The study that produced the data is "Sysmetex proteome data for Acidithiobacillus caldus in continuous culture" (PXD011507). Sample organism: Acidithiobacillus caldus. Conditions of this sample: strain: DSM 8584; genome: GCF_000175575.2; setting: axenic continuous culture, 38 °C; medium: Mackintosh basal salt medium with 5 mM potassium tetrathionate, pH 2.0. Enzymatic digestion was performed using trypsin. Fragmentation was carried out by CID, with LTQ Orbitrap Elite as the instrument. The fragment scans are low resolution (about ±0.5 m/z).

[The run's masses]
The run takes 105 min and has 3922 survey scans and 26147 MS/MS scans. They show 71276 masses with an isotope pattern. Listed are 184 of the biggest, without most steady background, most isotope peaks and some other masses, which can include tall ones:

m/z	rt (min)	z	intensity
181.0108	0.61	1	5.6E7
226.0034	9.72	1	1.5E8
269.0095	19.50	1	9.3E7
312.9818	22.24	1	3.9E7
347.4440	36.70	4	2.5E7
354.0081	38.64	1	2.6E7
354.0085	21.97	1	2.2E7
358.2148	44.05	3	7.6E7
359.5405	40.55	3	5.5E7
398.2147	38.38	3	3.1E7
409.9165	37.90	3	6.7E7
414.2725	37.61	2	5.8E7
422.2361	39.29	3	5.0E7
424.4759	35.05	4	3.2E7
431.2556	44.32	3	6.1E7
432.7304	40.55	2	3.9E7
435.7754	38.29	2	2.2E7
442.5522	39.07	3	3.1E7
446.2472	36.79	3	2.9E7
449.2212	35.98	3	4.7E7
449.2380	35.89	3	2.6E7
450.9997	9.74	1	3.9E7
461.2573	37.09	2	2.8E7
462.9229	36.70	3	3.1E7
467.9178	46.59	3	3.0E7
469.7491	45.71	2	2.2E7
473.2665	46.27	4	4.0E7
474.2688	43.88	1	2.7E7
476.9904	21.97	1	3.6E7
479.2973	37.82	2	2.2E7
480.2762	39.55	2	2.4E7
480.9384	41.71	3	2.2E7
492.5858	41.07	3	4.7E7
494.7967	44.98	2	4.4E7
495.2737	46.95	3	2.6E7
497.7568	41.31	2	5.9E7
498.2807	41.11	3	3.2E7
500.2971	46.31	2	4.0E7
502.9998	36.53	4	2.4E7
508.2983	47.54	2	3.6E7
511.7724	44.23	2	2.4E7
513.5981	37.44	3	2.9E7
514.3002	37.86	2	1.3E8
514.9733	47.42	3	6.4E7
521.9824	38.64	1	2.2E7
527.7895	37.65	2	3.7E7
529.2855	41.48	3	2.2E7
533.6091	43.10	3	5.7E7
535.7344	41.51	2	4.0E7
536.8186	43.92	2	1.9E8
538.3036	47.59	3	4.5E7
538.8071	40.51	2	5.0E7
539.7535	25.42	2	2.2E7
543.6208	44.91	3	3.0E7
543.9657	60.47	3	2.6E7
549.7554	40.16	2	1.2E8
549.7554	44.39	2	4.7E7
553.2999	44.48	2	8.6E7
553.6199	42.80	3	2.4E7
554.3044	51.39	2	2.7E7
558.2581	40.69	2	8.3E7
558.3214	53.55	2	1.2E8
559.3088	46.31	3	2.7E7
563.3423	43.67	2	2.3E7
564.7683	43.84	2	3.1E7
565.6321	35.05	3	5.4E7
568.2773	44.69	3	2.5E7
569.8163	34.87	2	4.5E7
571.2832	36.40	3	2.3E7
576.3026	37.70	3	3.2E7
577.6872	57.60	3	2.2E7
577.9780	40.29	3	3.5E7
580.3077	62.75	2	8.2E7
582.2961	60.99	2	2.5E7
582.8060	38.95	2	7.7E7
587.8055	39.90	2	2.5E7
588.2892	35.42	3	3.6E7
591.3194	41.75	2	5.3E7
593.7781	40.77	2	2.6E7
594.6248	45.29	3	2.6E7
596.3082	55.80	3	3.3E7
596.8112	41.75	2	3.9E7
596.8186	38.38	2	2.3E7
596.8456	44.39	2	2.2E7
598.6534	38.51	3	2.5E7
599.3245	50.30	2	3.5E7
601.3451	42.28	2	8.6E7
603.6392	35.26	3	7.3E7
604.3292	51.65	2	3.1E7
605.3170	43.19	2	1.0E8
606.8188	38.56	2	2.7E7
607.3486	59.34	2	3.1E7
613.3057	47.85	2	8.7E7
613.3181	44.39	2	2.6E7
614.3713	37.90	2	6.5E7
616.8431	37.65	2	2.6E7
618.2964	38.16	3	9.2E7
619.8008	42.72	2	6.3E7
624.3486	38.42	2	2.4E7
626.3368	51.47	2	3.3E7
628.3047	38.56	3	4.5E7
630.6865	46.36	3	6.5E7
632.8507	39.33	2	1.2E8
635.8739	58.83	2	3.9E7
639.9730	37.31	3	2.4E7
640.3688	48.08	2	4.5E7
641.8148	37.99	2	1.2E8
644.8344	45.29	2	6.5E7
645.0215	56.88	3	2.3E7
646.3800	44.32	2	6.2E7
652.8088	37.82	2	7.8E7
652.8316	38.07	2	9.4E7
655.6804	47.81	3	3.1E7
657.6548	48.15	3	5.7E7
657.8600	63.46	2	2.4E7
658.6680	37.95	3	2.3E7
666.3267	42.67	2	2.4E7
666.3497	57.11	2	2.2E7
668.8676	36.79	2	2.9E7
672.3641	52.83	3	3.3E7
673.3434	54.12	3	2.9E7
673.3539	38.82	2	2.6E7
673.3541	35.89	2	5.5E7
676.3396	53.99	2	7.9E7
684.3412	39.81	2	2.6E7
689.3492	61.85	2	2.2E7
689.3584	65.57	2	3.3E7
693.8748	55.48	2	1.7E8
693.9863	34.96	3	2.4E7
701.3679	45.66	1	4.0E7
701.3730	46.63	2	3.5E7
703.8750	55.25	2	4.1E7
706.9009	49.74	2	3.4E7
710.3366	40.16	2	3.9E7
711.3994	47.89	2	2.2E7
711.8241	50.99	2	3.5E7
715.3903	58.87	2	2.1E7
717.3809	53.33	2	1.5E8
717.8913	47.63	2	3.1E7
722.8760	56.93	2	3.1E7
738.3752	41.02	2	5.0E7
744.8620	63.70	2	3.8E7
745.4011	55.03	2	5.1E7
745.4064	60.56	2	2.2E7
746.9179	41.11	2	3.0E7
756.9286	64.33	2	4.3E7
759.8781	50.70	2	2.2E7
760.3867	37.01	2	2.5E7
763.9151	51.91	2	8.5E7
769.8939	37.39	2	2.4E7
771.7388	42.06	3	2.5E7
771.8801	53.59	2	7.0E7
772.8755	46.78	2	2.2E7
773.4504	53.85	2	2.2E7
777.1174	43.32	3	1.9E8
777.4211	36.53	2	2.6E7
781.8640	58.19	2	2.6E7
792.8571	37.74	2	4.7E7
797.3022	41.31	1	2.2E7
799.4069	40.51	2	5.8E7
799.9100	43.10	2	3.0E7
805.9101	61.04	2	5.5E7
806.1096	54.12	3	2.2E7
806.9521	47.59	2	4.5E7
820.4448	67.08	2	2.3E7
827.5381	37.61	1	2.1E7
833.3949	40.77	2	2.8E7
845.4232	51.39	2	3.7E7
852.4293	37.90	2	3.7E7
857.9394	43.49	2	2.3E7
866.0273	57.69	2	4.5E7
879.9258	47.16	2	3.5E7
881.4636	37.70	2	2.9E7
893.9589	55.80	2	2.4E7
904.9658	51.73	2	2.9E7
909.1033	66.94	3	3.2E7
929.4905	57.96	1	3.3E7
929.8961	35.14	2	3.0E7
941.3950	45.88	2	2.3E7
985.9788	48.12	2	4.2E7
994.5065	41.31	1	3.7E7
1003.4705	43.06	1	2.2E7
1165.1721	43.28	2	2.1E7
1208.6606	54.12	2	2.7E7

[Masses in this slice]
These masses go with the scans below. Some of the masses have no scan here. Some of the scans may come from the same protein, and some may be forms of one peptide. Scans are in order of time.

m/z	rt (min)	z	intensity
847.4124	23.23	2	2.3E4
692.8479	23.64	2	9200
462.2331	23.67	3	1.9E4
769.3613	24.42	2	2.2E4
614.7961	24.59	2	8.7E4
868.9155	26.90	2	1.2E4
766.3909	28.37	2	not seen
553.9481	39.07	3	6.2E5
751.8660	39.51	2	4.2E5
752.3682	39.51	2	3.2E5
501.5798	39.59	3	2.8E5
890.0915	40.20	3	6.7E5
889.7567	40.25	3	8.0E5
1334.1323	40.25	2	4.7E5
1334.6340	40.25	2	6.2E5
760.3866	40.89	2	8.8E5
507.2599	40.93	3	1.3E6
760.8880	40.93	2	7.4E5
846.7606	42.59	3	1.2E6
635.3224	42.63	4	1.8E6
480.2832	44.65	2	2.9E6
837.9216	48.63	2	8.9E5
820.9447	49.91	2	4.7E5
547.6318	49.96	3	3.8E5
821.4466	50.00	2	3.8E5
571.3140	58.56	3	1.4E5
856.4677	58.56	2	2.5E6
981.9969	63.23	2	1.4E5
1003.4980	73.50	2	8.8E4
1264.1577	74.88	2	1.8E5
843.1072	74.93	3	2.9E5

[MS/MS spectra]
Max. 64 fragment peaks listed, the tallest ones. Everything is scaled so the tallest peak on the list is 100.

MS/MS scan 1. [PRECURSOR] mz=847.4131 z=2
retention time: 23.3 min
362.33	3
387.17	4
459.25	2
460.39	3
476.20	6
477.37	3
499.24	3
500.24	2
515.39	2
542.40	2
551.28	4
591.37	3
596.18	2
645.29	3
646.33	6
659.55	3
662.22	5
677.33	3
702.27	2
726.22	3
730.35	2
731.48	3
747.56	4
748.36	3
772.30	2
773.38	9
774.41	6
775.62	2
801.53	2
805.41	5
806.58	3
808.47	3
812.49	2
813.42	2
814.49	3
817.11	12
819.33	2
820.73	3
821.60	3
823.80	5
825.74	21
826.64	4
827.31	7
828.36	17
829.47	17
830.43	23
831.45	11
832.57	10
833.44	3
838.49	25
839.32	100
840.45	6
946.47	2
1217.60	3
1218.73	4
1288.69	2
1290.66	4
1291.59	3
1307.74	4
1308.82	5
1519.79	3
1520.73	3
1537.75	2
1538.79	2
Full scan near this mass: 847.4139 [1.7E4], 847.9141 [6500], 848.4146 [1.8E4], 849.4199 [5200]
Marked peaks: {"387.17": "b3+", "459.25": "y5-H2O+", "515.39": "b4+", "677.33": "y7+", "702.27": "a7+", "730.35": "b7+", "827.31": "b8-H2O+", "828.36": "b8-NH3+", "838.49": "prec-H2O++", "839.32": "prec-NH3++", "946.47": "y10-H2O+", "1217.60": "b12+", "1288.69": "b13+", "1290.66": "y14-NH3+", "1291.59": "y14-NH3+ iso1", "1307.74": "y14+", "1537.75": "y16+", "1538.79": "y16+ iso1"}
Peptide: RTEQGSADATTVASSGR
Confidence: 98%
Source protein: Translation initiation factor IF-2 (infB, A0A1E7YJR0)

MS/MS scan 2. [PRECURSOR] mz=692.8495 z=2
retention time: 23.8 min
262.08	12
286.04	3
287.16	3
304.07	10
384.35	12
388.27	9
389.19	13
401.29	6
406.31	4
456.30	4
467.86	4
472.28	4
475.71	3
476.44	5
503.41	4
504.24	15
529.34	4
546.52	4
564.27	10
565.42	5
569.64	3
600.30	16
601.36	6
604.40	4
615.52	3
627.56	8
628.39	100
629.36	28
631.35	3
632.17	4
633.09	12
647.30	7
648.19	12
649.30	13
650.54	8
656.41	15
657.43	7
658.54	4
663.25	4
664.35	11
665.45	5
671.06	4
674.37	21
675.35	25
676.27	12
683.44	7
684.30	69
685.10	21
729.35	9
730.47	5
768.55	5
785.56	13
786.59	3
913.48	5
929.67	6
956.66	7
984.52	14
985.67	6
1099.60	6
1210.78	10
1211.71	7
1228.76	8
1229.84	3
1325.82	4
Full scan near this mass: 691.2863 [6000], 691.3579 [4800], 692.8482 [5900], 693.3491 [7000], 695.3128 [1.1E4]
Marked peaks: {"304.07": "y2+", "384.35": "y3-NH3+ or b7-H2O++", "401.29": "y3+", "456.30": "b4+", "472.28": "y4+", "600.30": "y5+", "601.36": "y5+ iso1", "628.39": "a6+", "656.41": "b6+", "657.43": "b6+ iso1", "684.30": "prec-H2O++", "729.35": "y6+", "730.47": "y6+ iso1", "785.56": "b7+", "786.59": "b7+ iso1", "913.48": "b8+", "984.52": "b9+", "985.67": "b9+ iso1", "1099.60": "y10+", "1210.78": "b11+", "1228.76": "y11+", "1229.84": "y11+ iso1"}
Peptide: REAVAEEQAPER
Confidence: 99%
Source protein: Translation initiation factor IF-2 (infB, A0A1E7YJR0)

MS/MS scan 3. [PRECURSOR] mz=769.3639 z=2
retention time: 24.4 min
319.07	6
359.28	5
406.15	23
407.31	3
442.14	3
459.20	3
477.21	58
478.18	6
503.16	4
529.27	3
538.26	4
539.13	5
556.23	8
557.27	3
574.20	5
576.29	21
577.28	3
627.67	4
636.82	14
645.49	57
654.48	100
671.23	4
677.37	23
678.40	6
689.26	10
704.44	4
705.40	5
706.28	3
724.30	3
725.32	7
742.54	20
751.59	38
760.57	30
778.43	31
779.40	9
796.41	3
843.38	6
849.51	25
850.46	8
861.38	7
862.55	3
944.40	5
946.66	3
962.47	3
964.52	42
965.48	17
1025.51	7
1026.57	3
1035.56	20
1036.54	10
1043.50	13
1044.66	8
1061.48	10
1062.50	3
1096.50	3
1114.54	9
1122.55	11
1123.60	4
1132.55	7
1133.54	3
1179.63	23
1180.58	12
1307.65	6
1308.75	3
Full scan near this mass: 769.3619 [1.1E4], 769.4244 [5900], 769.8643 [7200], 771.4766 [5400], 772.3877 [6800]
Against scan 1, the neutral mass is about 156.10 Da lighter. Shared peaks include that scan's y7+ and y14+. Moved by the same mass: that scan's b4+ to 359.28 (b3+ here), b7+ to 574.20 (b6+ here), b12+ to 1061.48 (b11+ here), b13+ to 1132.55 (b12+ here).
Marked peaks: {"319.07": "y3+", "359.28": "b3+", "406.15": "y4+", "407.31": "y4+ iso1", "459.20": "y5-H2O+", "477.21": "y5+", "478.18": "y5+ iso1", "503.16": "b5+", "556.23": "b6-H2O+", "574.20": "b6+", "576.29": "y6+", "577.28": "y6+ iso1", "645.49": "y14-H2O++", "654.48": "y14++", "671.23": "b7-H2O+", "677.37": "y7+", "678.40": "y7+ iso1", "689.26": "b7+", "760.57": "prec-H2O++", "778.43": "y8+", "779.40": "y8+ iso1", "843.38": "b9-H2O+", "849.51": "y9+", "850.46": "y9+ iso1", "861.38": "b9+", "862.55": "b9+ iso1", "944.40": "b10-H2O+", "962.47": "b10+", "964.52": "y10+", "965.48": "y10+ iso1", "1035.56": "y11+", "1036.54": "y11+ iso1", "1043.50": "b11-H2O+", "1044.66": "b11-H2O+ iso1", "1061.48": "b11+", "1062.50": "b11+ iso1", "1114.54": "b12-H2O+", "1122.55": "y12+", "1123.60": "y12+ iso1", "1132.55": "b12+", "1133.54": "b12+ iso1", "1179.63": "y13+", "1180.58": "y13+ iso1", "1307.65": "y14+", "1308.75": "y14+ iso1"}
Peptide: TEQGSADATTVASSGR
Confidence: 99%
Source protein: Translation initiation factor IF-2 (infB, A0A1E7YJR0)

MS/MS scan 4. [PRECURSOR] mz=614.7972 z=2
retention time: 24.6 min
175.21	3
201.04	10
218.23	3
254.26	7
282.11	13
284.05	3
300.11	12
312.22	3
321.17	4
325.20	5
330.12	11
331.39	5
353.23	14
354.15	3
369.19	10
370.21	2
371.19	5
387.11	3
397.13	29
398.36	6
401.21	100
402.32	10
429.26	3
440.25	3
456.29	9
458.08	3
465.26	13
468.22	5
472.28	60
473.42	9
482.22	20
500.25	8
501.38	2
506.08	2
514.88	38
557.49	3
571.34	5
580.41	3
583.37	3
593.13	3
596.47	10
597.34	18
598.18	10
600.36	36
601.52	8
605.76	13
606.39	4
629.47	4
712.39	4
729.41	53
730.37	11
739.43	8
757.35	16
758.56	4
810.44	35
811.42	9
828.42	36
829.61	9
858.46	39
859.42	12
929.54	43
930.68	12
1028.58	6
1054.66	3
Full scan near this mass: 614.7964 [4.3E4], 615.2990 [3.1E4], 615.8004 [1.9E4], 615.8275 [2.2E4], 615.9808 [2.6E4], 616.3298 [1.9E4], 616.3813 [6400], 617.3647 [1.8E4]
Relative to scan 2, this peptide measures about 156.10 Da lighter. Shared peaks include scan 2's y3+, y4+, y5+ and y6+. Moved by the same mass: scan 2's b4+ to 300.11 (b3+ here), b6+ to 500.25 (b5+ here), b8+ to 757.35 (b7+ here), b9+ to 828.42 (b8+ here).
Marked peaks: {"175.21": "y1+", "201.04": "b2+", "282.11": "b3-H2O+", "300.11": "b3+", "353.23": "b4-H2O+", "354.15": "b4-H2O+ iso1", "371.19": "b4+", "401.21": "y3+", "402.32": "y3+ iso1", "456.29": "y8-H2O++", "465.26": "y8++", "472.28": "y4+", "473.42": "y4+ iso1", "482.22": "b5-H2O+", "500.25": "b5+", "501.38": "b5+ iso1", "514.88": "y9++", "583.37": "y5-NH3+", "600.36": "y5+", "601.52": "y5+ iso1", "605.76": "prec-H2O++", "712.39": "y6-NH3+", "729.41": "y6+", "730.37": "y6+ iso1", "739.43": "b7-H2O+", "757.35": "b7+", "810.44": "b8-H2O+", "828.42": "b8+", "829.61": "b8+ iso1", "858.46": "y7+", "859.42": "y7+ iso1", "929.54": "y8+", "930.68": "y8+ iso1", "1028.58": "y9+"}
Peptide: EAVAEEQAPER
Confidence: 99%
Source protein: Translation initiation factor IF-2 (infB, A0A1E7YJR0)

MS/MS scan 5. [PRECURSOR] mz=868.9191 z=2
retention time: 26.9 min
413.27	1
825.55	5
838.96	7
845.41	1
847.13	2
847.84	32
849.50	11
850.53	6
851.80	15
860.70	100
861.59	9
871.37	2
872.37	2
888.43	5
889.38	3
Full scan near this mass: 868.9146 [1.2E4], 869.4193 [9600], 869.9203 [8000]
Marked peaks: {"413.27": "b3-NH3+", "849.50": "y9+", "850.53": "y9+ iso1", "871.37": "b8-NH3+", "872.37": "b8-NH3+ iso1", "888.43": "b8+", "889.38": "b8+ iso1"}
Peptide: [Carbamyl]-RTEQGSADATTVASSGR
Confidence: 35%
Not ruled out: anything else, probability 65%
Source protein: Translation initiation factor IF-2 (infB, A0A1E7YJR0), if the peptide is right

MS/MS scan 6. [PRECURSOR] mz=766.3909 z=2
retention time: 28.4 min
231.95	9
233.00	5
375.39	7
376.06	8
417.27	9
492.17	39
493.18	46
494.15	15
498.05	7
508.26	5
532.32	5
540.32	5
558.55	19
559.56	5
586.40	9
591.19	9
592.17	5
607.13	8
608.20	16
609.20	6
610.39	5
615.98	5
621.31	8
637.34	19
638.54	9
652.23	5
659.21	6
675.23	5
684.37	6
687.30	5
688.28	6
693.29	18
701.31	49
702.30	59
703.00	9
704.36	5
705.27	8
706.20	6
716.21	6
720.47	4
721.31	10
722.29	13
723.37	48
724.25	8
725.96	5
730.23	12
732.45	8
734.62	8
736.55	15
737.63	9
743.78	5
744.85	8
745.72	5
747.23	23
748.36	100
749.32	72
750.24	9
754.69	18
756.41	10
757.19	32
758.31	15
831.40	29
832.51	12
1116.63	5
Marked peaks: {"586.40": "b5+", "621.31": "y5+", "684.37": "b6-NH3+", "693.29": "b12++ or y12-H2O++", "701.31": "b6+", "702.30": "y12++", "716.21": "y6-H2O+", "757.19": "prec-H2O++", "831.40": "y7+", "832.51": "y7+ iso1"}
Peptide: KRTAEDPITEEDK
Confidence: 90%
Source protein: Translation initiation factor IF-2 (infB, A0A1E7YJR0)

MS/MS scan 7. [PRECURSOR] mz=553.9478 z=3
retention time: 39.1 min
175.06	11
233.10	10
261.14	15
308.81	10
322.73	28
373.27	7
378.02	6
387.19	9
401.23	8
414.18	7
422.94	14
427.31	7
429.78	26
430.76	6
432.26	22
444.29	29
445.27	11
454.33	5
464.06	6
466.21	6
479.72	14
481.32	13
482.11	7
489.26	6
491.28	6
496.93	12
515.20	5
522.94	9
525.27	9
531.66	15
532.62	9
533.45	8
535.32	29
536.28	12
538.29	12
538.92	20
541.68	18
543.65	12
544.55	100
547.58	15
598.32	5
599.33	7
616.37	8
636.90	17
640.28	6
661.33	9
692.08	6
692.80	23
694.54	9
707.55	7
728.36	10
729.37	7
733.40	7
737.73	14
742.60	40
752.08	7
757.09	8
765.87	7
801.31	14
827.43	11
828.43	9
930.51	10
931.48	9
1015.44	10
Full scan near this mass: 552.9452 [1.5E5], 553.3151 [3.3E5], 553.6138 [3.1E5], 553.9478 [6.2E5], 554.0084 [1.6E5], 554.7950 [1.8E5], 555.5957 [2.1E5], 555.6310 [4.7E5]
Marked peaks: {"175.06": "y1+", "322.73": "y5++", "387.19": "b3+", "401.23": "b8++ or y11+++", "427.31": "y3-NH3+", "429.78": "y7++", "444.29": "y3+", "445.27": "y3+ iso1", "515.20": "b5+", "544.55": "y9++", "599.33": "b12-H2O++", "636.90": "y12++", "694.54": "y13++", "742.60": "b14++", "752.08": "y14++", "801.31": "b8+", "1015.44": "b10+"}
Peptide: RDDAGGNDVDSLLRR via the M+1 peak
Confidence: 99%
Source protein: Translation initiation factor IF-2 (infB, A0A1E7YJR0)

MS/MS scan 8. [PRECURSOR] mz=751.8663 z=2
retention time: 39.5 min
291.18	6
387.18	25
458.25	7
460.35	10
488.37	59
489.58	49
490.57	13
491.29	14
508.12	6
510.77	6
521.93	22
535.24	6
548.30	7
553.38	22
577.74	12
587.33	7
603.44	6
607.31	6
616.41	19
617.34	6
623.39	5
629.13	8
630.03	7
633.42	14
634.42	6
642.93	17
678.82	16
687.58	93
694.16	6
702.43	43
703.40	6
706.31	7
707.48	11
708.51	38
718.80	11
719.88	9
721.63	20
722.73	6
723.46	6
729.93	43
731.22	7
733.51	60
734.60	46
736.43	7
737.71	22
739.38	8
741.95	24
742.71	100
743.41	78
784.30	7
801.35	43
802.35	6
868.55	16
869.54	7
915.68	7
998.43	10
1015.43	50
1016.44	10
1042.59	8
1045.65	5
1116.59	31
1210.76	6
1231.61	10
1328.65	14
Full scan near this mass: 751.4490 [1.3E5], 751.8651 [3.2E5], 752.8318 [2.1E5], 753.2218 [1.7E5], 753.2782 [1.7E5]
Marked peaks: {"387.18": "b3+", "458.25": "b4+", "488.37": "y4+", "603.44": "y5+", "607.31": "y12-H2O++", "616.41": "y12++", "702.43": "y6+", "703.40": "y6+ iso1", "742.71": "prec-H2O++", "784.30": "b8-NH3+", "801.35": "b8+", "802.35": "b8+ iso1", "998.43": "b10-NH3+", "1015.43": "b10+", "1016.44": "b10+ iso1", "1045.65": "y10+", "1116.59": "y11+", "1231.61": "y12+", "1328.65": "b13+"}
Peptide: RDDAGGNDVDSLLR
Confidence: 99%
Source protein: Translation initiation factor IF-2 (infB, A0A1E7YJR0)

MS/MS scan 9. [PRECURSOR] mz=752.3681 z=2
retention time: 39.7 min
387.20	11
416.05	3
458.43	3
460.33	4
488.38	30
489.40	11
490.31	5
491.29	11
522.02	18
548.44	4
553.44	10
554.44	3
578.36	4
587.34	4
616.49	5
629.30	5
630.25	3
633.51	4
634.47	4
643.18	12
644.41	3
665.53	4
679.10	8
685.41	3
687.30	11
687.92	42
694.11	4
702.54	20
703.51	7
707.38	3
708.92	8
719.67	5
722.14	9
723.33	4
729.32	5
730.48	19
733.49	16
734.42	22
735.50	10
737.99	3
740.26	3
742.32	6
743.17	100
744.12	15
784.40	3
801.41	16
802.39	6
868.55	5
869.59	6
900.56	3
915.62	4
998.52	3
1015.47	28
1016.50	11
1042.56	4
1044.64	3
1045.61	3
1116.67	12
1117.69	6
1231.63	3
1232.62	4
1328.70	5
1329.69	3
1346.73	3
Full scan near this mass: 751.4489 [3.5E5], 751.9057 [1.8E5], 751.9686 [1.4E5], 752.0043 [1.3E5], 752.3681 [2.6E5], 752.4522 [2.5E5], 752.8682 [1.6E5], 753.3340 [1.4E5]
Marked peaks: {"387.20": "b3+", "488.38": "y4+", "489.40": "y4+ iso1", "616.49": "y12++", "685.41": "y6-NH3+", "702.54": "y6+", "703.51": "y6+ iso1", "743.17": "prec-H2O++", "784.40": "b8-NH3+", "801.41": "b8+", "802.39": "b8+ iso1", "900.56": "b9+", "998.52": "b10-NH3+", "1015.47": "b10+", "1016.50": "b10+ iso1", "1045.61": "y10+", "1116.67": "y11+", "1117.69": "y11+ iso1", "1231.63": "y12+", "1346.73": "y13+"}
Peptide: RDDAGGNDVDSLLR via the M+1 peak
Confidence: 99%
Source protein: Translation initiation factor IF-2 (infB, A0A1E7YJR0)

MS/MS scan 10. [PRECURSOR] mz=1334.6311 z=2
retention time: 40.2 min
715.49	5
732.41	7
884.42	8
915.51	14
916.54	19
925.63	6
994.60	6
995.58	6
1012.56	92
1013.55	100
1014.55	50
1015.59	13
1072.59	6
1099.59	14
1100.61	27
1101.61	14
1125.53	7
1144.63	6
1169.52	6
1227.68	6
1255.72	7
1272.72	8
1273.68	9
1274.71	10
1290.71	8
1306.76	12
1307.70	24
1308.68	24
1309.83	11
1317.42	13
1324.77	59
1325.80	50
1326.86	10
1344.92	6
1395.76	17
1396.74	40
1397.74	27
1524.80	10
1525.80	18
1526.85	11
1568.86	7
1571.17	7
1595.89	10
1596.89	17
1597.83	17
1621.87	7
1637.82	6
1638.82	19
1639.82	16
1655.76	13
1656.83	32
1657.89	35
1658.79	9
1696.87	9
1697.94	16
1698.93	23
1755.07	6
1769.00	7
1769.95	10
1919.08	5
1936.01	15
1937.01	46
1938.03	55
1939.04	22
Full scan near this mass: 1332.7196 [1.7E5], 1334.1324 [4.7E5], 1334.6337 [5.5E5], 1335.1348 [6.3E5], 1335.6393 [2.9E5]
Marked peaks: {"732.41": "b7+", "884.42": "y18++", "915.51": "y9+", "994.60": "y10-H2O+", "1012.56": "y10+", "1072.59": "b11+", "1099.59": "y11+", "1125.53": "b12-H2O+", "1227.68": "y12+", "1255.72": "b13-NH3+", "1272.72": "b13+", "1306.76": "y13-H2O+", "1307.70": "y13-NH3+", "1308.68": "y13-NH3+ iso1", "1324.77": "y13+", "1325.80": "y13+ iso1", "1395.76": "y14+", "1524.80": "y15+", "1568.86": "b16+", "1595.89": "y16+", "1637.82": "b17-H2O+", "1638.82": "b17-NH3+", "1639.82": "b17-NH3+ iso1", "1655.76": "b17+", "1696.87": "y17+", "1936.01": "y20+"}
Peptide: MAEAVETPAATAEAPQSPPPAEESASK via the M+1 peak
Confidence: 85%
Not ruled out: anything else, probability 15%
Source protein: Translation initiation factor IF-2 (infB, A0A1E7YJR0)

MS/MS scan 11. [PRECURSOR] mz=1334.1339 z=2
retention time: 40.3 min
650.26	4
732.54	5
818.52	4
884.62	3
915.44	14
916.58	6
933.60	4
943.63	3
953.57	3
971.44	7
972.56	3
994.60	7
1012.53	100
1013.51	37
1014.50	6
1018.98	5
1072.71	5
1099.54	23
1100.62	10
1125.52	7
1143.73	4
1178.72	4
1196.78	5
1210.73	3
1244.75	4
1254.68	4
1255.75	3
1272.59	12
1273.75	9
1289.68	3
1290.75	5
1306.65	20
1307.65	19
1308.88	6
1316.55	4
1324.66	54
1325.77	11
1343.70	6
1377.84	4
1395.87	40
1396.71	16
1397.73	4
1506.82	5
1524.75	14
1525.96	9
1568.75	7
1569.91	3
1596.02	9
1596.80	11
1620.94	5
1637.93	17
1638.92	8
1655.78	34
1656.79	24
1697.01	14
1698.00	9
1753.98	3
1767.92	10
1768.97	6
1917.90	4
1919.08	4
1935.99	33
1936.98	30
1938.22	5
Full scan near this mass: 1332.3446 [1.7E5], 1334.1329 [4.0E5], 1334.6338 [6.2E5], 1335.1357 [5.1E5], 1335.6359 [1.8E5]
Marked peaks: {"650.26": "y6+", "818.52": "y8+", "884.62": "y18++", "915.44": "y9+", "916.58": "y9+ iso1", "943.63": "a10+", "953.57": "b10-H2O+", "971.44": "b10+", "972.56": "b10+ iso1", "994.60": "y10-H2O+", "1012.53": "y10+", "1013.51": "y10+ iso1", "1018.98": "y21++", "1099.54": "y11+", "1100.62": "y11+ iso1", "1125.52": "b12-H2O+", "1254.68": "b13-H2O+", "1255.75": "b13-H2O+ iso1", "1272.59": "b13+", "1273.75": "b13+ iso1", "1306.65": "y13-H2O+", "1324.66": "y13+", "1325.77": "y13+ iso1", "1343.70": "b14+", "1377.84": "y14-H2O+", "1395.87": "y14+", "1396.71": "y14+ iso1", "1506.82": "y15-H2O+", "1524.75": "y15+", "1568.75": "b16+", "1569.91": "b16+ iso1", "1637.93": "b17-H2O+", "1638.92": "b17-H2O+ iso1", "1655.78": "b17+", "1656.79": "b17+ iso1", "1697.01": "y17+", "1698.00": "y17+ iso1", "1767.92": "y18+", "1768.97": "y18+ iso1", "1917.90": "y20-H2O+", "1919.08": "y20-H2O+ iso1", "1935.99": "y20+", "1936.98": "y20+ iso1"}
Peptide: MAEAVETPAATAEAPQSPPPAEESASK
Confidence: 99%
Source protein: Translation initiation factor IF-2 (infB, A0A1E7YJR0)

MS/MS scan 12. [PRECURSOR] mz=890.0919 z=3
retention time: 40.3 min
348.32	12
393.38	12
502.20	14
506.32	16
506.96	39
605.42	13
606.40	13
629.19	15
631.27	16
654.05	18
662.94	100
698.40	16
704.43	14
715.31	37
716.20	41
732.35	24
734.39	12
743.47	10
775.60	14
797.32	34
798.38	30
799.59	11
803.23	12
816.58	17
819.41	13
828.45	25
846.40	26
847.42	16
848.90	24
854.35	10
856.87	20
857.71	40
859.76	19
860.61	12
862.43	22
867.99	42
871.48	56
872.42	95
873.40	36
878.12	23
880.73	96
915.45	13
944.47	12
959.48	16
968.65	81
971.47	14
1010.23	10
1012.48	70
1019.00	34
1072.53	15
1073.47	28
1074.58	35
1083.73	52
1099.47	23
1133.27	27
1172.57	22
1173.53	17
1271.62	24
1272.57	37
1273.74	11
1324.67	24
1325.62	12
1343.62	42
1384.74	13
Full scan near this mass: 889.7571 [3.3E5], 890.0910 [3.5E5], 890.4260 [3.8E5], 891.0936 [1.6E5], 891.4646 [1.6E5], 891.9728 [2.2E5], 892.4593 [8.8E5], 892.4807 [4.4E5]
Marked peaks: {"502.20": "b5+", "506.96": "y10++", "631.27": "b6+", "662.94": "y13++", "698.40": "y14++", "732.35": "b7+", "819.41": "b17-H2O++", "828.45": "b17++", "848.90": "y17++", "867.99": "b18-H2O++", "915.45": "y9+", "968.65": "y20++", "971.47": "b10+", "1012.48": "y10+", "1019.00": "y21++", "1072.53": "b11+", "1083.73": "y22++", "1099.47": "y11+", "1133.27": "y23++", "1272.57": "b13+", "1273.74": "b13+ iso1", "1324.67": "y13+", "1325.62": "y13+ iso1", "1343.62": "b14+"}
Peptide: MAEAVETPAATAEAPQSPPPAEESASK via the M+1 peak
Confidence: 90%
Source protein: Translation initiation factor IF-2 (infB, A0A1E7YJR0)

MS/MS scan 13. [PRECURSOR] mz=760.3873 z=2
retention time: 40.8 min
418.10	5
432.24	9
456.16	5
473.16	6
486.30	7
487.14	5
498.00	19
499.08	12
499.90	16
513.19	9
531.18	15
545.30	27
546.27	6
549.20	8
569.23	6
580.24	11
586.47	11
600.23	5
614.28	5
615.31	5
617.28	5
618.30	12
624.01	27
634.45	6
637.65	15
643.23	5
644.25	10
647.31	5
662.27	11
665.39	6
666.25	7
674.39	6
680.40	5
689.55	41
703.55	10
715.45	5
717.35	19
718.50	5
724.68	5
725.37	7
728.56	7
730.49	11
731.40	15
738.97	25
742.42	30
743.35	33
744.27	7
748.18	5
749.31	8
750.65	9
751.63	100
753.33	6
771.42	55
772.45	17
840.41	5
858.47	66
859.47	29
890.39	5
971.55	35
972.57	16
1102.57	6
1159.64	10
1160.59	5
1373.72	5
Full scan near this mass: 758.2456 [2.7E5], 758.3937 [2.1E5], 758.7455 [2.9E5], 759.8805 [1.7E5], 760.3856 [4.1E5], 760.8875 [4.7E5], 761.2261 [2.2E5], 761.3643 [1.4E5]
Marked peaks: {"418.10": "b5+", "432.24": "y3+", "486.30": "y8++", "531.18": "b6-H2O+", "545.30": "y4+", "546.27": "y4+ iso1", "549.20": "b6+", "580.24": "y10++", "624.01": "y11++", "644.25": "b7-H2O+", "662.27": "b7+", "674.39": "y5+", "689.55": "y12++", "731.40": "b8-H2O+", "749.31": "b8+", "751.63": "prec-H2O++", "753.33": "y6-H2O+", "771.42": "y6+", "772.45": "y6+ iso1", "840.41": "y7-H2O+", "858.47": "y7+", "859.47": "y7+ iso1", "971.55": "y8+", "972.57": "y8+ iso1", "1102.57": "y9+", "1159.64": "y10+", "1160.59": "y10+ iso1", "1373.72": "b13+"}
Peptide: AAMSGMLSPEIREK
Confidence: 99%
Source protein: Translation initiation factor IF-2 (infB, A0A1E7YJR0)

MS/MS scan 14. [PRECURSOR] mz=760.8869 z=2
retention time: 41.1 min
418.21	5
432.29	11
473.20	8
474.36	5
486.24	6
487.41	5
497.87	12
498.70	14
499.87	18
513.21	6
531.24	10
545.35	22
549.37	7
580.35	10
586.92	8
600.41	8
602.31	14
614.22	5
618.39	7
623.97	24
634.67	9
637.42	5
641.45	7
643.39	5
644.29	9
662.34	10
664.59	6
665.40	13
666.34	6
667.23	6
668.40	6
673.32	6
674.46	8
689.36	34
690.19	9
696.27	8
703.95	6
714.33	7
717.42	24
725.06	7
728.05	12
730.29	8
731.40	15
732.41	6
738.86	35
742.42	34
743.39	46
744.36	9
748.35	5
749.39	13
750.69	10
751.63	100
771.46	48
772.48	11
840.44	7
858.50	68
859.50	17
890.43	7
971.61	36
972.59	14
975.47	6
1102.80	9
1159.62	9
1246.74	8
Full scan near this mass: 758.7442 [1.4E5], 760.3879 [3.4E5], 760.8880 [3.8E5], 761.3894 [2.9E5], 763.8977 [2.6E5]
Marked peaks: {"418.21": "b5+", "432.29": "y3+", "486.24": "y8++", "531.24": "b6-H2O+", "545.35": "y4+", "549.37": "b6+", "580.35": "y10++", "623.97": "y11++", "644.29": "b7-H2O+", "662.34": "b7+", "674.46": "y5+", "689.36": "y12++", "725.06": "y13++", "731.40": "b8-H2O+", "732.41": "b8-H2O+ iso1", "749.39": "b8+", "751.63": "prec-H2O++", "771.46": "y6+", "772.48": "y6+ iso1", "840.44": "y7-H2O+", "858.50": "y7+", "859.50": "y7+ iso1", "971.61": "y8+", "972.59": "y8+ iso1", "975.47": "b10+", "1159.62": "y10+", "1246.74": "y11+"}
Peptide: AAMSGMLSPEIREK via the M+1 peak
Confidence: 99%
Source protein: Translation initiation factor IF-2 (infB, A0A1E7YJR0)

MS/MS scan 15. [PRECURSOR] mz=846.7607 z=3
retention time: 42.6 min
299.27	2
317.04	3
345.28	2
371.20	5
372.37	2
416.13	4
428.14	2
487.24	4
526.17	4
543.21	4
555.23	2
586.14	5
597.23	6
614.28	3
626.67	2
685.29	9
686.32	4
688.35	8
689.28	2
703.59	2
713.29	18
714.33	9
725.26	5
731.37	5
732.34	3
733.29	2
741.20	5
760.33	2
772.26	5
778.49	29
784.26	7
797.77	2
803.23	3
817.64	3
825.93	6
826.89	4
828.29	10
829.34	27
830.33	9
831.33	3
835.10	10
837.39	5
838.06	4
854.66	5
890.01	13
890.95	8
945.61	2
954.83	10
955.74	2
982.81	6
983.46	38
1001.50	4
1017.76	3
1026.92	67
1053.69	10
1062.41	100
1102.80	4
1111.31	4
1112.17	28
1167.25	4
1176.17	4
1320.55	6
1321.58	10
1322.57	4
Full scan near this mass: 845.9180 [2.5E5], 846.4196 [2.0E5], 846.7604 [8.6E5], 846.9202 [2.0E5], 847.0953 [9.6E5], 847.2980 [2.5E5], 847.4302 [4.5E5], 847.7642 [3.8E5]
Marked peaks: {"317.04": "b3+", "345.28": "y3+", "416.13": "b4+", "487.24": "b5+", "614.28": "b7-NH3+", "713.29": "b15++", "760.33": "b8+", "825.93": "y15++", "854.66": "y16++", "890.01": "y17++", "954.83": "y18++", "983.46": "b20++ or y19++", "1001.50": "y9+", "1026.92": "y20++", "1062.41": "y21++"}
Peptide: STQVASGEAGGITQHIGAYHVETPK
Confidence: 99%
Source protein: Translation initiation factor IF-2 (infB, A0A1E7YJR0)

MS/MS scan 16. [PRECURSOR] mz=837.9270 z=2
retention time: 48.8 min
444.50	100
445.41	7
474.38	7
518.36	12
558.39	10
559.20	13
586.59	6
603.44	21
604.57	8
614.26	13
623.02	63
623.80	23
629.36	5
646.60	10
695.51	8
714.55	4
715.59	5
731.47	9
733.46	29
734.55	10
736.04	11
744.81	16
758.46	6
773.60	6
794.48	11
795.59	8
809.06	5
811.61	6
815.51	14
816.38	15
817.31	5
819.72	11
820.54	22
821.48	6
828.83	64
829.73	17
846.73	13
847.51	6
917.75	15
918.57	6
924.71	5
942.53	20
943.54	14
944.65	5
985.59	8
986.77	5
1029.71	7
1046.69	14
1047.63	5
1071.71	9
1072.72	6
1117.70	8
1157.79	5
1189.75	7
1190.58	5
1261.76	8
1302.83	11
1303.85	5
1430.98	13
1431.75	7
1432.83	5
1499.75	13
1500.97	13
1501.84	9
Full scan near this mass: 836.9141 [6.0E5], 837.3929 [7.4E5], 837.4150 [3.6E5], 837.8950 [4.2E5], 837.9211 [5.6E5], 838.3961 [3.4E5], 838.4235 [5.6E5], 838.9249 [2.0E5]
Marked peaks: {"518.36": "y4+", "558.39": "b6+", "646.60": "y5+", "695.51": "y13++", "715.59": "y6-H2O+", "733.46": "y6+", "734.55": "y6+ iso1", "758.46": "b8+", "811.61": "b9-H2O+", "828.83": "prec-H2O++", "846.73": "y7+", "917.75": "y8+", "918.57": "y8+ iso1", "924.71": "b10-H2O+", "942.53": "b10+", "943.54": "b10+ iso1", "1046.69": "y9+", "1047.63": "y9+ iso1", "1117.70": "y10+", "1157.79": "b12+", "1261.76": "y12+"}
Peptide: ADVQGSAEALSQTLER
Confidence: 90%
Source protein: Translation initiation factor IF-2 (infB, A0A1E7YJR0)

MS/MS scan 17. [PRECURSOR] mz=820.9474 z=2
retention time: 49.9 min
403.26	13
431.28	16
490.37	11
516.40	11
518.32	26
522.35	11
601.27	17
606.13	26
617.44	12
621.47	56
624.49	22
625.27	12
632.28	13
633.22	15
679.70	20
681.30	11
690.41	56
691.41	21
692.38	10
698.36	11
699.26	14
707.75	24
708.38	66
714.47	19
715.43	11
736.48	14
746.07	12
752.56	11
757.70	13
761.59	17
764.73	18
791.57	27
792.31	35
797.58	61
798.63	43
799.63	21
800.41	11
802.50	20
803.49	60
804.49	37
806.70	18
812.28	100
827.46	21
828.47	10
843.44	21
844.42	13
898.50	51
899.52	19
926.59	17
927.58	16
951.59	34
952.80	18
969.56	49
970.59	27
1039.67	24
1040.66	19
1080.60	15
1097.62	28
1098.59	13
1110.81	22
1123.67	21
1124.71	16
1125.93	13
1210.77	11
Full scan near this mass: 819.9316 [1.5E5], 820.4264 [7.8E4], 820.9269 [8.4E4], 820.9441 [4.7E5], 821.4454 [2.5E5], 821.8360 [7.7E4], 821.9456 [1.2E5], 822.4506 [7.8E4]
Marked peaks: {"403.26": "a4+", "431.28": "y5+ or b4+", "516.40": "a5+", "518.32": "y6+", "690.41": "y8+", "691.41": "y8+ iso1", "812.28": "prec-H2O++", "827.46": "y9+", "828.47": "y9+ iso1", "898.50": "y10+", "899.52": "y10+ iso1", "951.59": "b9+", "969.56": "y11+", "970.59": "y11+ iso1", "1080.60": "y12-NH3+", "1097.62": "y12+", "1098.59": "y12+ iso1", "1123.67": "b11+", "1124.71": "b11+ iso1", "1210.77": "y13+ or b12+"}
Peptide: LLGFLQAAHGDSAGGVK
Confidence: 99%
Source protein: Translation initiation factor IF-2 (infB, A0A1E7YJR0)

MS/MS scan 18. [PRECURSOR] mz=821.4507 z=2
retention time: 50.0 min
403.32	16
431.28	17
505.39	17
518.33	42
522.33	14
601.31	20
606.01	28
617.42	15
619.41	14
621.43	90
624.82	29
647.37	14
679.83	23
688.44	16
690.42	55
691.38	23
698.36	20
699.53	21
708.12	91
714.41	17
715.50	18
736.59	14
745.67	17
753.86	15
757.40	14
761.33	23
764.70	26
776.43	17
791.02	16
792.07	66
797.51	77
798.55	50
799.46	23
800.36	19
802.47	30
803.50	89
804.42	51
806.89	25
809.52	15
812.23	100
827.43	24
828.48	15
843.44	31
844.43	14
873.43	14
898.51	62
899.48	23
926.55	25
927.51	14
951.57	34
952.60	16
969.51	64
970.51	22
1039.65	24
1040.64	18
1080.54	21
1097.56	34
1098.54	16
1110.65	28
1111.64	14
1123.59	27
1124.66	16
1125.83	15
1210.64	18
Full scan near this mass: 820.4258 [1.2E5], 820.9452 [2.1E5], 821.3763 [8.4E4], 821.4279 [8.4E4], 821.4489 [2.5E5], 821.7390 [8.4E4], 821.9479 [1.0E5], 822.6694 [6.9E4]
Marked peaks: {"403.32": "a4+", "431.28": "y5+ or b4+", "518.33": "y6+", "606.01": "y13++ or b12++", "690.42": "y8+", "691.38": "y8+ iso1", "708.12": "y15++", "715.50": "a7+", "797.51": "b8-NH3+", "798.55": "b8-NH3+ iso1", "812.23": "prec-H2O++", "827.43": "y9+", "828.48": "y9+ iso1", "898.51": "y10+", "899.48": "y10+ iso1", "951.57": "b9+", "952.60": "b9+ iso1", "969.51": "y11+", "970.51": "y11+ iso1", "1080.54": "y12-NH3+", "1097.56": "y12+", "1098.54": "y12+ iso1", "1123.59": "b11+", "1124.66": "b11+ iso1", "1210.64": "y13+ or b12+"}
Peptide: LLGFLQAAHGDSAGGVK via the M+1 peak
Confidence: 99%
Source protein: Translation initiation factor IF-2 (infB, A0A1E7YJR0)

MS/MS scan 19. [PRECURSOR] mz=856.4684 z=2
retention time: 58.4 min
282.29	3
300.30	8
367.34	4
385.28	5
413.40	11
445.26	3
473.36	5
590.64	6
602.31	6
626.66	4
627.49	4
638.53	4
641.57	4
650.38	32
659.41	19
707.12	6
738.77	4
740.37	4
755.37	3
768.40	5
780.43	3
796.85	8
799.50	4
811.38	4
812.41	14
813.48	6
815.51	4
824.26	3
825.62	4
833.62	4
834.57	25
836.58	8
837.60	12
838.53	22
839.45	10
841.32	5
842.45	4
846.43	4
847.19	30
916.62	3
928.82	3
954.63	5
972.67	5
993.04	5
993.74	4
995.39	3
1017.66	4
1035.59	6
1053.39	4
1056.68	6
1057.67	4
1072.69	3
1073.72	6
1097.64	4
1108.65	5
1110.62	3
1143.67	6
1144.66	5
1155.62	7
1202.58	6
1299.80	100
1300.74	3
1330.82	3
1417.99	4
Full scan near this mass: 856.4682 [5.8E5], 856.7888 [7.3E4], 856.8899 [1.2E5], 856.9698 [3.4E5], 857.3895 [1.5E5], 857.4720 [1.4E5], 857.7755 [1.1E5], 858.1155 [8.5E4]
Marked peaks: {"282.29": "b3-H2O+", "300.30": "b3+", "385.28": "a4+", "413.40": "b4+", "473.36": "y4+", "650.38": "y12++", "659.41": "y6+", "707.12": "y13++", "836.58": "b8-NH3+", "847.19": "prec-H2O++", "972.67": "y9+", "1035.59": "b10-H2O+", "1056.68": "y10-NH3+", "1057.67": "y10-NH3+ iso1", "1073.72": "y10+", "1110.62": "b11+", "1299.80": "y12+", "1300.74": "y12+ iso1"}
Peptide: EVAIPETITVGELANR
Confidence: 99%
Source protein: Translation initiation factor IF-2 (infB, A0A1E7YJR0)

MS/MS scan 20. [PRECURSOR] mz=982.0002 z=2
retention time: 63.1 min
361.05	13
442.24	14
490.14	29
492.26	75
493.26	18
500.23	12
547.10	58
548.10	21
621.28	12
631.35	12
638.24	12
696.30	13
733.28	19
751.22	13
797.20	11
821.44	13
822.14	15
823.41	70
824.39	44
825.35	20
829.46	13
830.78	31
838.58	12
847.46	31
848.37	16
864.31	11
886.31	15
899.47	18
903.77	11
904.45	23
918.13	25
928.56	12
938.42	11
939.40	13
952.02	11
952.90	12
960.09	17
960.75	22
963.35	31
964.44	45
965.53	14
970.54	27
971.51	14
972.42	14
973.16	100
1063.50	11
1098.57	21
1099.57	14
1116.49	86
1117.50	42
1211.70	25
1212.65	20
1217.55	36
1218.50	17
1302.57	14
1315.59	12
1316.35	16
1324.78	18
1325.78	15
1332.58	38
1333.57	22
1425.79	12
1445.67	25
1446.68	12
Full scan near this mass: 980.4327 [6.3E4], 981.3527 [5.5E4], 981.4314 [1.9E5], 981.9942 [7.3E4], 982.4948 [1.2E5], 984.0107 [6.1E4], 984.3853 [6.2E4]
Marked peaks: {"500.23": "b5-H2O+", "631.35": "b6+", "696.30": "y6+", "825.35": "y7+", "829.46": "b8-H2O+", "847.46": "b8+", "848.37": "b8+ iso1", "973.16": "prec-H2O++", "1116.49": "y10+", "1117.50": "y10+ iso1", "1217.55": "y11+", "1218.50": "y11+ iso1", "1315.59": "y12-NH3+", "1332.58": "y12+", "1333.57": "y12+ iso1", "1445.67": "y13+", "1446.68": "y13+ iso1"}
Peptide: GVITFLDTPGHEAFTAMR
Confidence: 90%
Source protein: Translation initiation factor IF-2 (infB, A0A1E7YJR0)

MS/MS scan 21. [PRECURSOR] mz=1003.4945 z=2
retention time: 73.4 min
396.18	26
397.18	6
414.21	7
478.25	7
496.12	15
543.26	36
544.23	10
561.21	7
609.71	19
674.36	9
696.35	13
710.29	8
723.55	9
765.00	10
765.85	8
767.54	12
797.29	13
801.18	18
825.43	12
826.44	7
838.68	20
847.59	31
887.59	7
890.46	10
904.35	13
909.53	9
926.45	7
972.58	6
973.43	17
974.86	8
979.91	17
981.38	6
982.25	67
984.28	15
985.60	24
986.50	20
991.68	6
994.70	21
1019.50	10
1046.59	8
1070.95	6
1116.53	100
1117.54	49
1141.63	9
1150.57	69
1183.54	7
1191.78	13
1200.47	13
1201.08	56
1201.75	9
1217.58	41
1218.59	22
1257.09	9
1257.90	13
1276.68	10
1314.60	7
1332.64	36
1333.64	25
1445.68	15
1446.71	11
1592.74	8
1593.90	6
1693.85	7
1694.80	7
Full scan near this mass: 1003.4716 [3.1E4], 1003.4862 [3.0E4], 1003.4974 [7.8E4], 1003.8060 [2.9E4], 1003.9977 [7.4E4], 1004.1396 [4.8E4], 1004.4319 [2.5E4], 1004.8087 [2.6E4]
Relative to scan 20, the neutral mass is about 42.99 Da heavier. Shared peaks include scan 20's y6+, y7+, y10+, y11+, y12+ and y13+. Shifted by that mass: scan 20's b6+ to 674.36, b8+ to 890.46.
Marked peaks: {"396.18": "b4-H2O+", "397.18": "b4-H2O+ iso1", "414.21": "b4+", "478.25": "y4+", "543.26": "b5-H2O+", "544.23": "b5-H2O+ iso1", "561.21": "b5+", "674.36": "b6+", "696.35": "y6+", "723.55": "y13++", "765.00": "b14++", "825.43": "y7+", "826.44": "y7+ iso1", "847.59": "y15++", "890.46": "b8+", "904.35": "y16++", "994.70": "prec-H2O++", "1019.50": "y9+", "1116.53": "y10+", "1117.54": "y10+ iso1", "1200.47": "y11-NH3+", "1217.58": "y11+", "1218.59": "y11+ iso1", "1314.60": "y12-H2O+", "1332.64": "y12+", "1333.64": "y12+ iso1", "1445.68": "y13+", "1446.71": "y13+ iso1", "1592.74": "y14+", "1593.90": "y14+ iso1", "1693.85": "y15+", "1694.80": "y15+ iso1"}
Peptide: [Carbamyl]-GVITFLDTPGHEAFTAMR
Confidence: 80%
Not ruled out: anything else, probability 20%
Source protein: Translation initiation factor IF-2 (infB, A0A1E7YJR0), if the peptide is right

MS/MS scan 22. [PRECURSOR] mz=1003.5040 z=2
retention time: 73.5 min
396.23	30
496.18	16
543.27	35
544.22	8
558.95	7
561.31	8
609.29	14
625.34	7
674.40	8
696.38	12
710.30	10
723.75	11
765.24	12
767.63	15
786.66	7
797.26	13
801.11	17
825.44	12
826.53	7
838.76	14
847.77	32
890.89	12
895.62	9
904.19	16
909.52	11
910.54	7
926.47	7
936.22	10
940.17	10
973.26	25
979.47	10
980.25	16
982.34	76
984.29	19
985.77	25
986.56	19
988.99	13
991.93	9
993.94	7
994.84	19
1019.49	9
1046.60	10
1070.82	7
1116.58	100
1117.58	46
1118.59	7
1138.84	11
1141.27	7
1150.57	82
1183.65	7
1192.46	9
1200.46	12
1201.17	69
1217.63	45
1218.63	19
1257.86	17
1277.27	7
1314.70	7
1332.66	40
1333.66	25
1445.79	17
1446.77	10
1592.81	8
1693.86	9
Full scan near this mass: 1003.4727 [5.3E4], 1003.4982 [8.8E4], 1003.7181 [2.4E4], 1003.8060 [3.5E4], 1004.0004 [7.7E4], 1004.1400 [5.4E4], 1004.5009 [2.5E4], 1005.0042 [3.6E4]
Relative to scan 20, the neutral mass is about 43.01 Da heavier. The peaks in common include scan 20's y6+, y7+, y10+, y11+, y12+ and y13+. Moved by the same mass: scan 20's b6+ to 674.40.
Marked peaks: {"396.23": "b4-H2O+", "543.27": "b5-H2O+", "544.22": "b5-H2O+ iso1", "558.95": "y10++", "561.31": "b5+", "609.29": "y11++", "625.34": "y5+", "674.40": "b6+", "696.38": "y6+", "723.75": "y13++", "797.26": "y14++", "825.44": "y7+", "826.53": "y7+ iso1", "847.77": "y15++", "904.19": "y16++", "994.84": "prec-H2O++", "1019.49": "y9+", "1116.58": "y10+", "1117.58": "y10+ iso1", "1217.63": "y11+", "1218.63": "y11+ iso1", "1314.70": "y12-H2O+", "1332.66": "y12+", "1333.66": "y12+ iso1", "1445.79": "y13+", "1446.77": "y13+ iso1", "1592.81": "y14+", "1693.86": "y15+"}
Peptide: [Carbamyl]-GVITFLDTPGHEAFTAMR
Confidence: 85%
Not ruled out: anything else, probability 15%
Source protein: Translation initiation factor IF-2 (infB, A0A1E7YJR0)

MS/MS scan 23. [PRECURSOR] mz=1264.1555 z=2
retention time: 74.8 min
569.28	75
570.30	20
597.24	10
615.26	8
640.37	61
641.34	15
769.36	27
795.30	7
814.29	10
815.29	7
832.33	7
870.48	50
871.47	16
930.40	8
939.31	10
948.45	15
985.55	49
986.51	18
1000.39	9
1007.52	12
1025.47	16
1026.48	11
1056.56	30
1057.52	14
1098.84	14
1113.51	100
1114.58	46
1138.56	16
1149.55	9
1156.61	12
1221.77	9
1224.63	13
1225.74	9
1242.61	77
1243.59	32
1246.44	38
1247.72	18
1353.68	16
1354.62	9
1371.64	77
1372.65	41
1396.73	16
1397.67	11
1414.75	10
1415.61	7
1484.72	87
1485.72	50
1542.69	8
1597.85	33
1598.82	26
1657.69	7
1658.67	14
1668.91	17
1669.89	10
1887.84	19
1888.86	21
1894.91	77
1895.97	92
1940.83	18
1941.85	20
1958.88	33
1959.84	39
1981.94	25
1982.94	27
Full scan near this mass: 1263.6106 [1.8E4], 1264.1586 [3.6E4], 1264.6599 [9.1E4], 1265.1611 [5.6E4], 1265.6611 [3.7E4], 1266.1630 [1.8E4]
Marked peaks: {"569.28": "y5+", "570.30": "y5+ iso1", "615.26": "b6-H2O+", "640.37": "y6+", "641.34": "y6+ iso1", "769.36": "y7+", "870.48": "y8+", "871.47": "y8+ iso1", "930.40": "b9+", "948.45": "y18++", "985.55": "y9+", "986.51": "y9+ iso1", "1025.47": "b10-H2O+", "1026.48": "b10-H2O+ iso1", "1056.56": "y10+", "1057.52": "y10+ iso1", "1098.84": "y21++", "1113.51": "y11+", "1114.58": "y11+ iso1", "1138.56": "b11-H2O+", "1149.55": "y22++", "1156.61": "b11+", "1224.63": "y12-H2O+", "1225.74": "y12-H2O+ iso1", "1242.61": "y12+", "1243.59": "y12+ iso1", "1353.68": "y13-H2O+", "1371.64": "y13+", "1372.65": "y13+ iso1", "1396.73": "b13-H2O+", "1397.67": "b13-H2O+ iso1", "1414.75": "b13+", "1415.61": "b13+ iso1", "1484.72": "y14+", "1485.72": "y14+ iso1", "1542.69": "b15+", "1597.85": "y15+", "1598.82": "y15+ iso1", "1657.69": "b16+", "1668.91": "y16+", "1669.89": "y16+ iso1", "1887.84": "b18+", "1888.86": "b18+ iso1", "1894.91": "y18+", "1895.97": "y18+ iso1", "1940.83": "b19-H2O+", "1941.85": "b19-H2O+ iso1", "1958.88": "b19+", "1959.84": "b19+ iso1", "1981.94": "y19+", "1982.94": "y19+ iso1"}
Peptide: MVTITSPEALLEEGADTEAPILAR
Confidence: 99%
Source protein: Translation initiation factor IF-2 (infB, A0A1E7YJR0)

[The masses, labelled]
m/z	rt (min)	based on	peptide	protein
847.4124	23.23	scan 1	RTEQGSADATTVASSGR	infB
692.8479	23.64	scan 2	REAVAEEQAPER	infB
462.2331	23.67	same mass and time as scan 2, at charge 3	REAVAEEQAPER	infB
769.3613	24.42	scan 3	TEQGSADATTVASSGR	infB
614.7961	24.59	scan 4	EAVAEEQAPER	infB
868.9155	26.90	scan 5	[Carbamyl]-RTEQGSADATTVASSGR (only a guess)	infB, if the peptide is right
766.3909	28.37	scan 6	KRTAEDPITEEDK	infB
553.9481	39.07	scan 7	RDDAGGNDVDSLLRR via the M+1 peak	infB
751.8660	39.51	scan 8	RDDAGGNDVDSLLR	infB
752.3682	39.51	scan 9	RDDAGGNDVDSLLR via the M+1 peak	infB
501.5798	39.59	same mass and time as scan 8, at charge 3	RDDAGGNDVDSLLR	infB
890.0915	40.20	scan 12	MAEAVETPAATAEAPQSPPPAEESASK via the M+1 peak	infB
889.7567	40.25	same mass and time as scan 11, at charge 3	MAEAVETPAATAEAPQSPPPAEESASK	infB
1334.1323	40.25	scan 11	MAEAVETPAATAEAPQSPPPAEESASK	infB
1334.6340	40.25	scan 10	MAEAVETPAATAEAPQSPPPAEESASK via the M+1 peak	infB
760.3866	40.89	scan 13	AAMSGMLSPEIREK	infB
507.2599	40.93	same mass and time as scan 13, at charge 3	AAMSGMLSPEIREK	infB
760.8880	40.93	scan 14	AAMSGMLSPEIREK via the M+1 peak	infB
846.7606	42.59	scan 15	STQVASGEAGGITQHIGAYHVETPK	infB
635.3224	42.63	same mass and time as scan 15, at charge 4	STQVASGEAGGITQHIGAYHVETPK	infB
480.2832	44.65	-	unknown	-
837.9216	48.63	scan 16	ADVQGSAEALSQTLER	infB
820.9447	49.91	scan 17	LLGFLQAAHGDSAGGVK	infB
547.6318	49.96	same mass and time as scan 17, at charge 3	LLGFLQAAHGDSAGGVK	infB
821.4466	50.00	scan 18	LLGFLQAAHGDSAGGVK via the M+1 peak	infB
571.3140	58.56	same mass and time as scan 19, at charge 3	EVAIPETITVGELANR	infB
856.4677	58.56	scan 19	EVAIPETITVGELANR	infB
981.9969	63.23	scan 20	GVITFLDTPGHEAFTAMR	infB
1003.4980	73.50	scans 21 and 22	[Carbamyl]-GVITFLDTPGHEAFTAMR	infB
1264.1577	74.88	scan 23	MVTITSPEALLEEGADTEAPILAR	infB
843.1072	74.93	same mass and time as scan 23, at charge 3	MVTITSPEALLEEGADTEAPILAR	infB

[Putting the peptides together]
- Scans 1, 2, 3, 4, 6, 7, 8, 9, 10, 11, 12, 13, 14, 15, 16, 17, 18, 19, 20, 22 and 23: 15 peptides of Translation initiation factor IF-2 (infB, A0A1E7YJR0). These scans cover residues 30-42, 45-61, 98-136, 188-204, 263-277, 306-321, 364-387, 411-453, 692-707 and 777-790 of its 886 residues. Scans 5 and 21 may belong here too.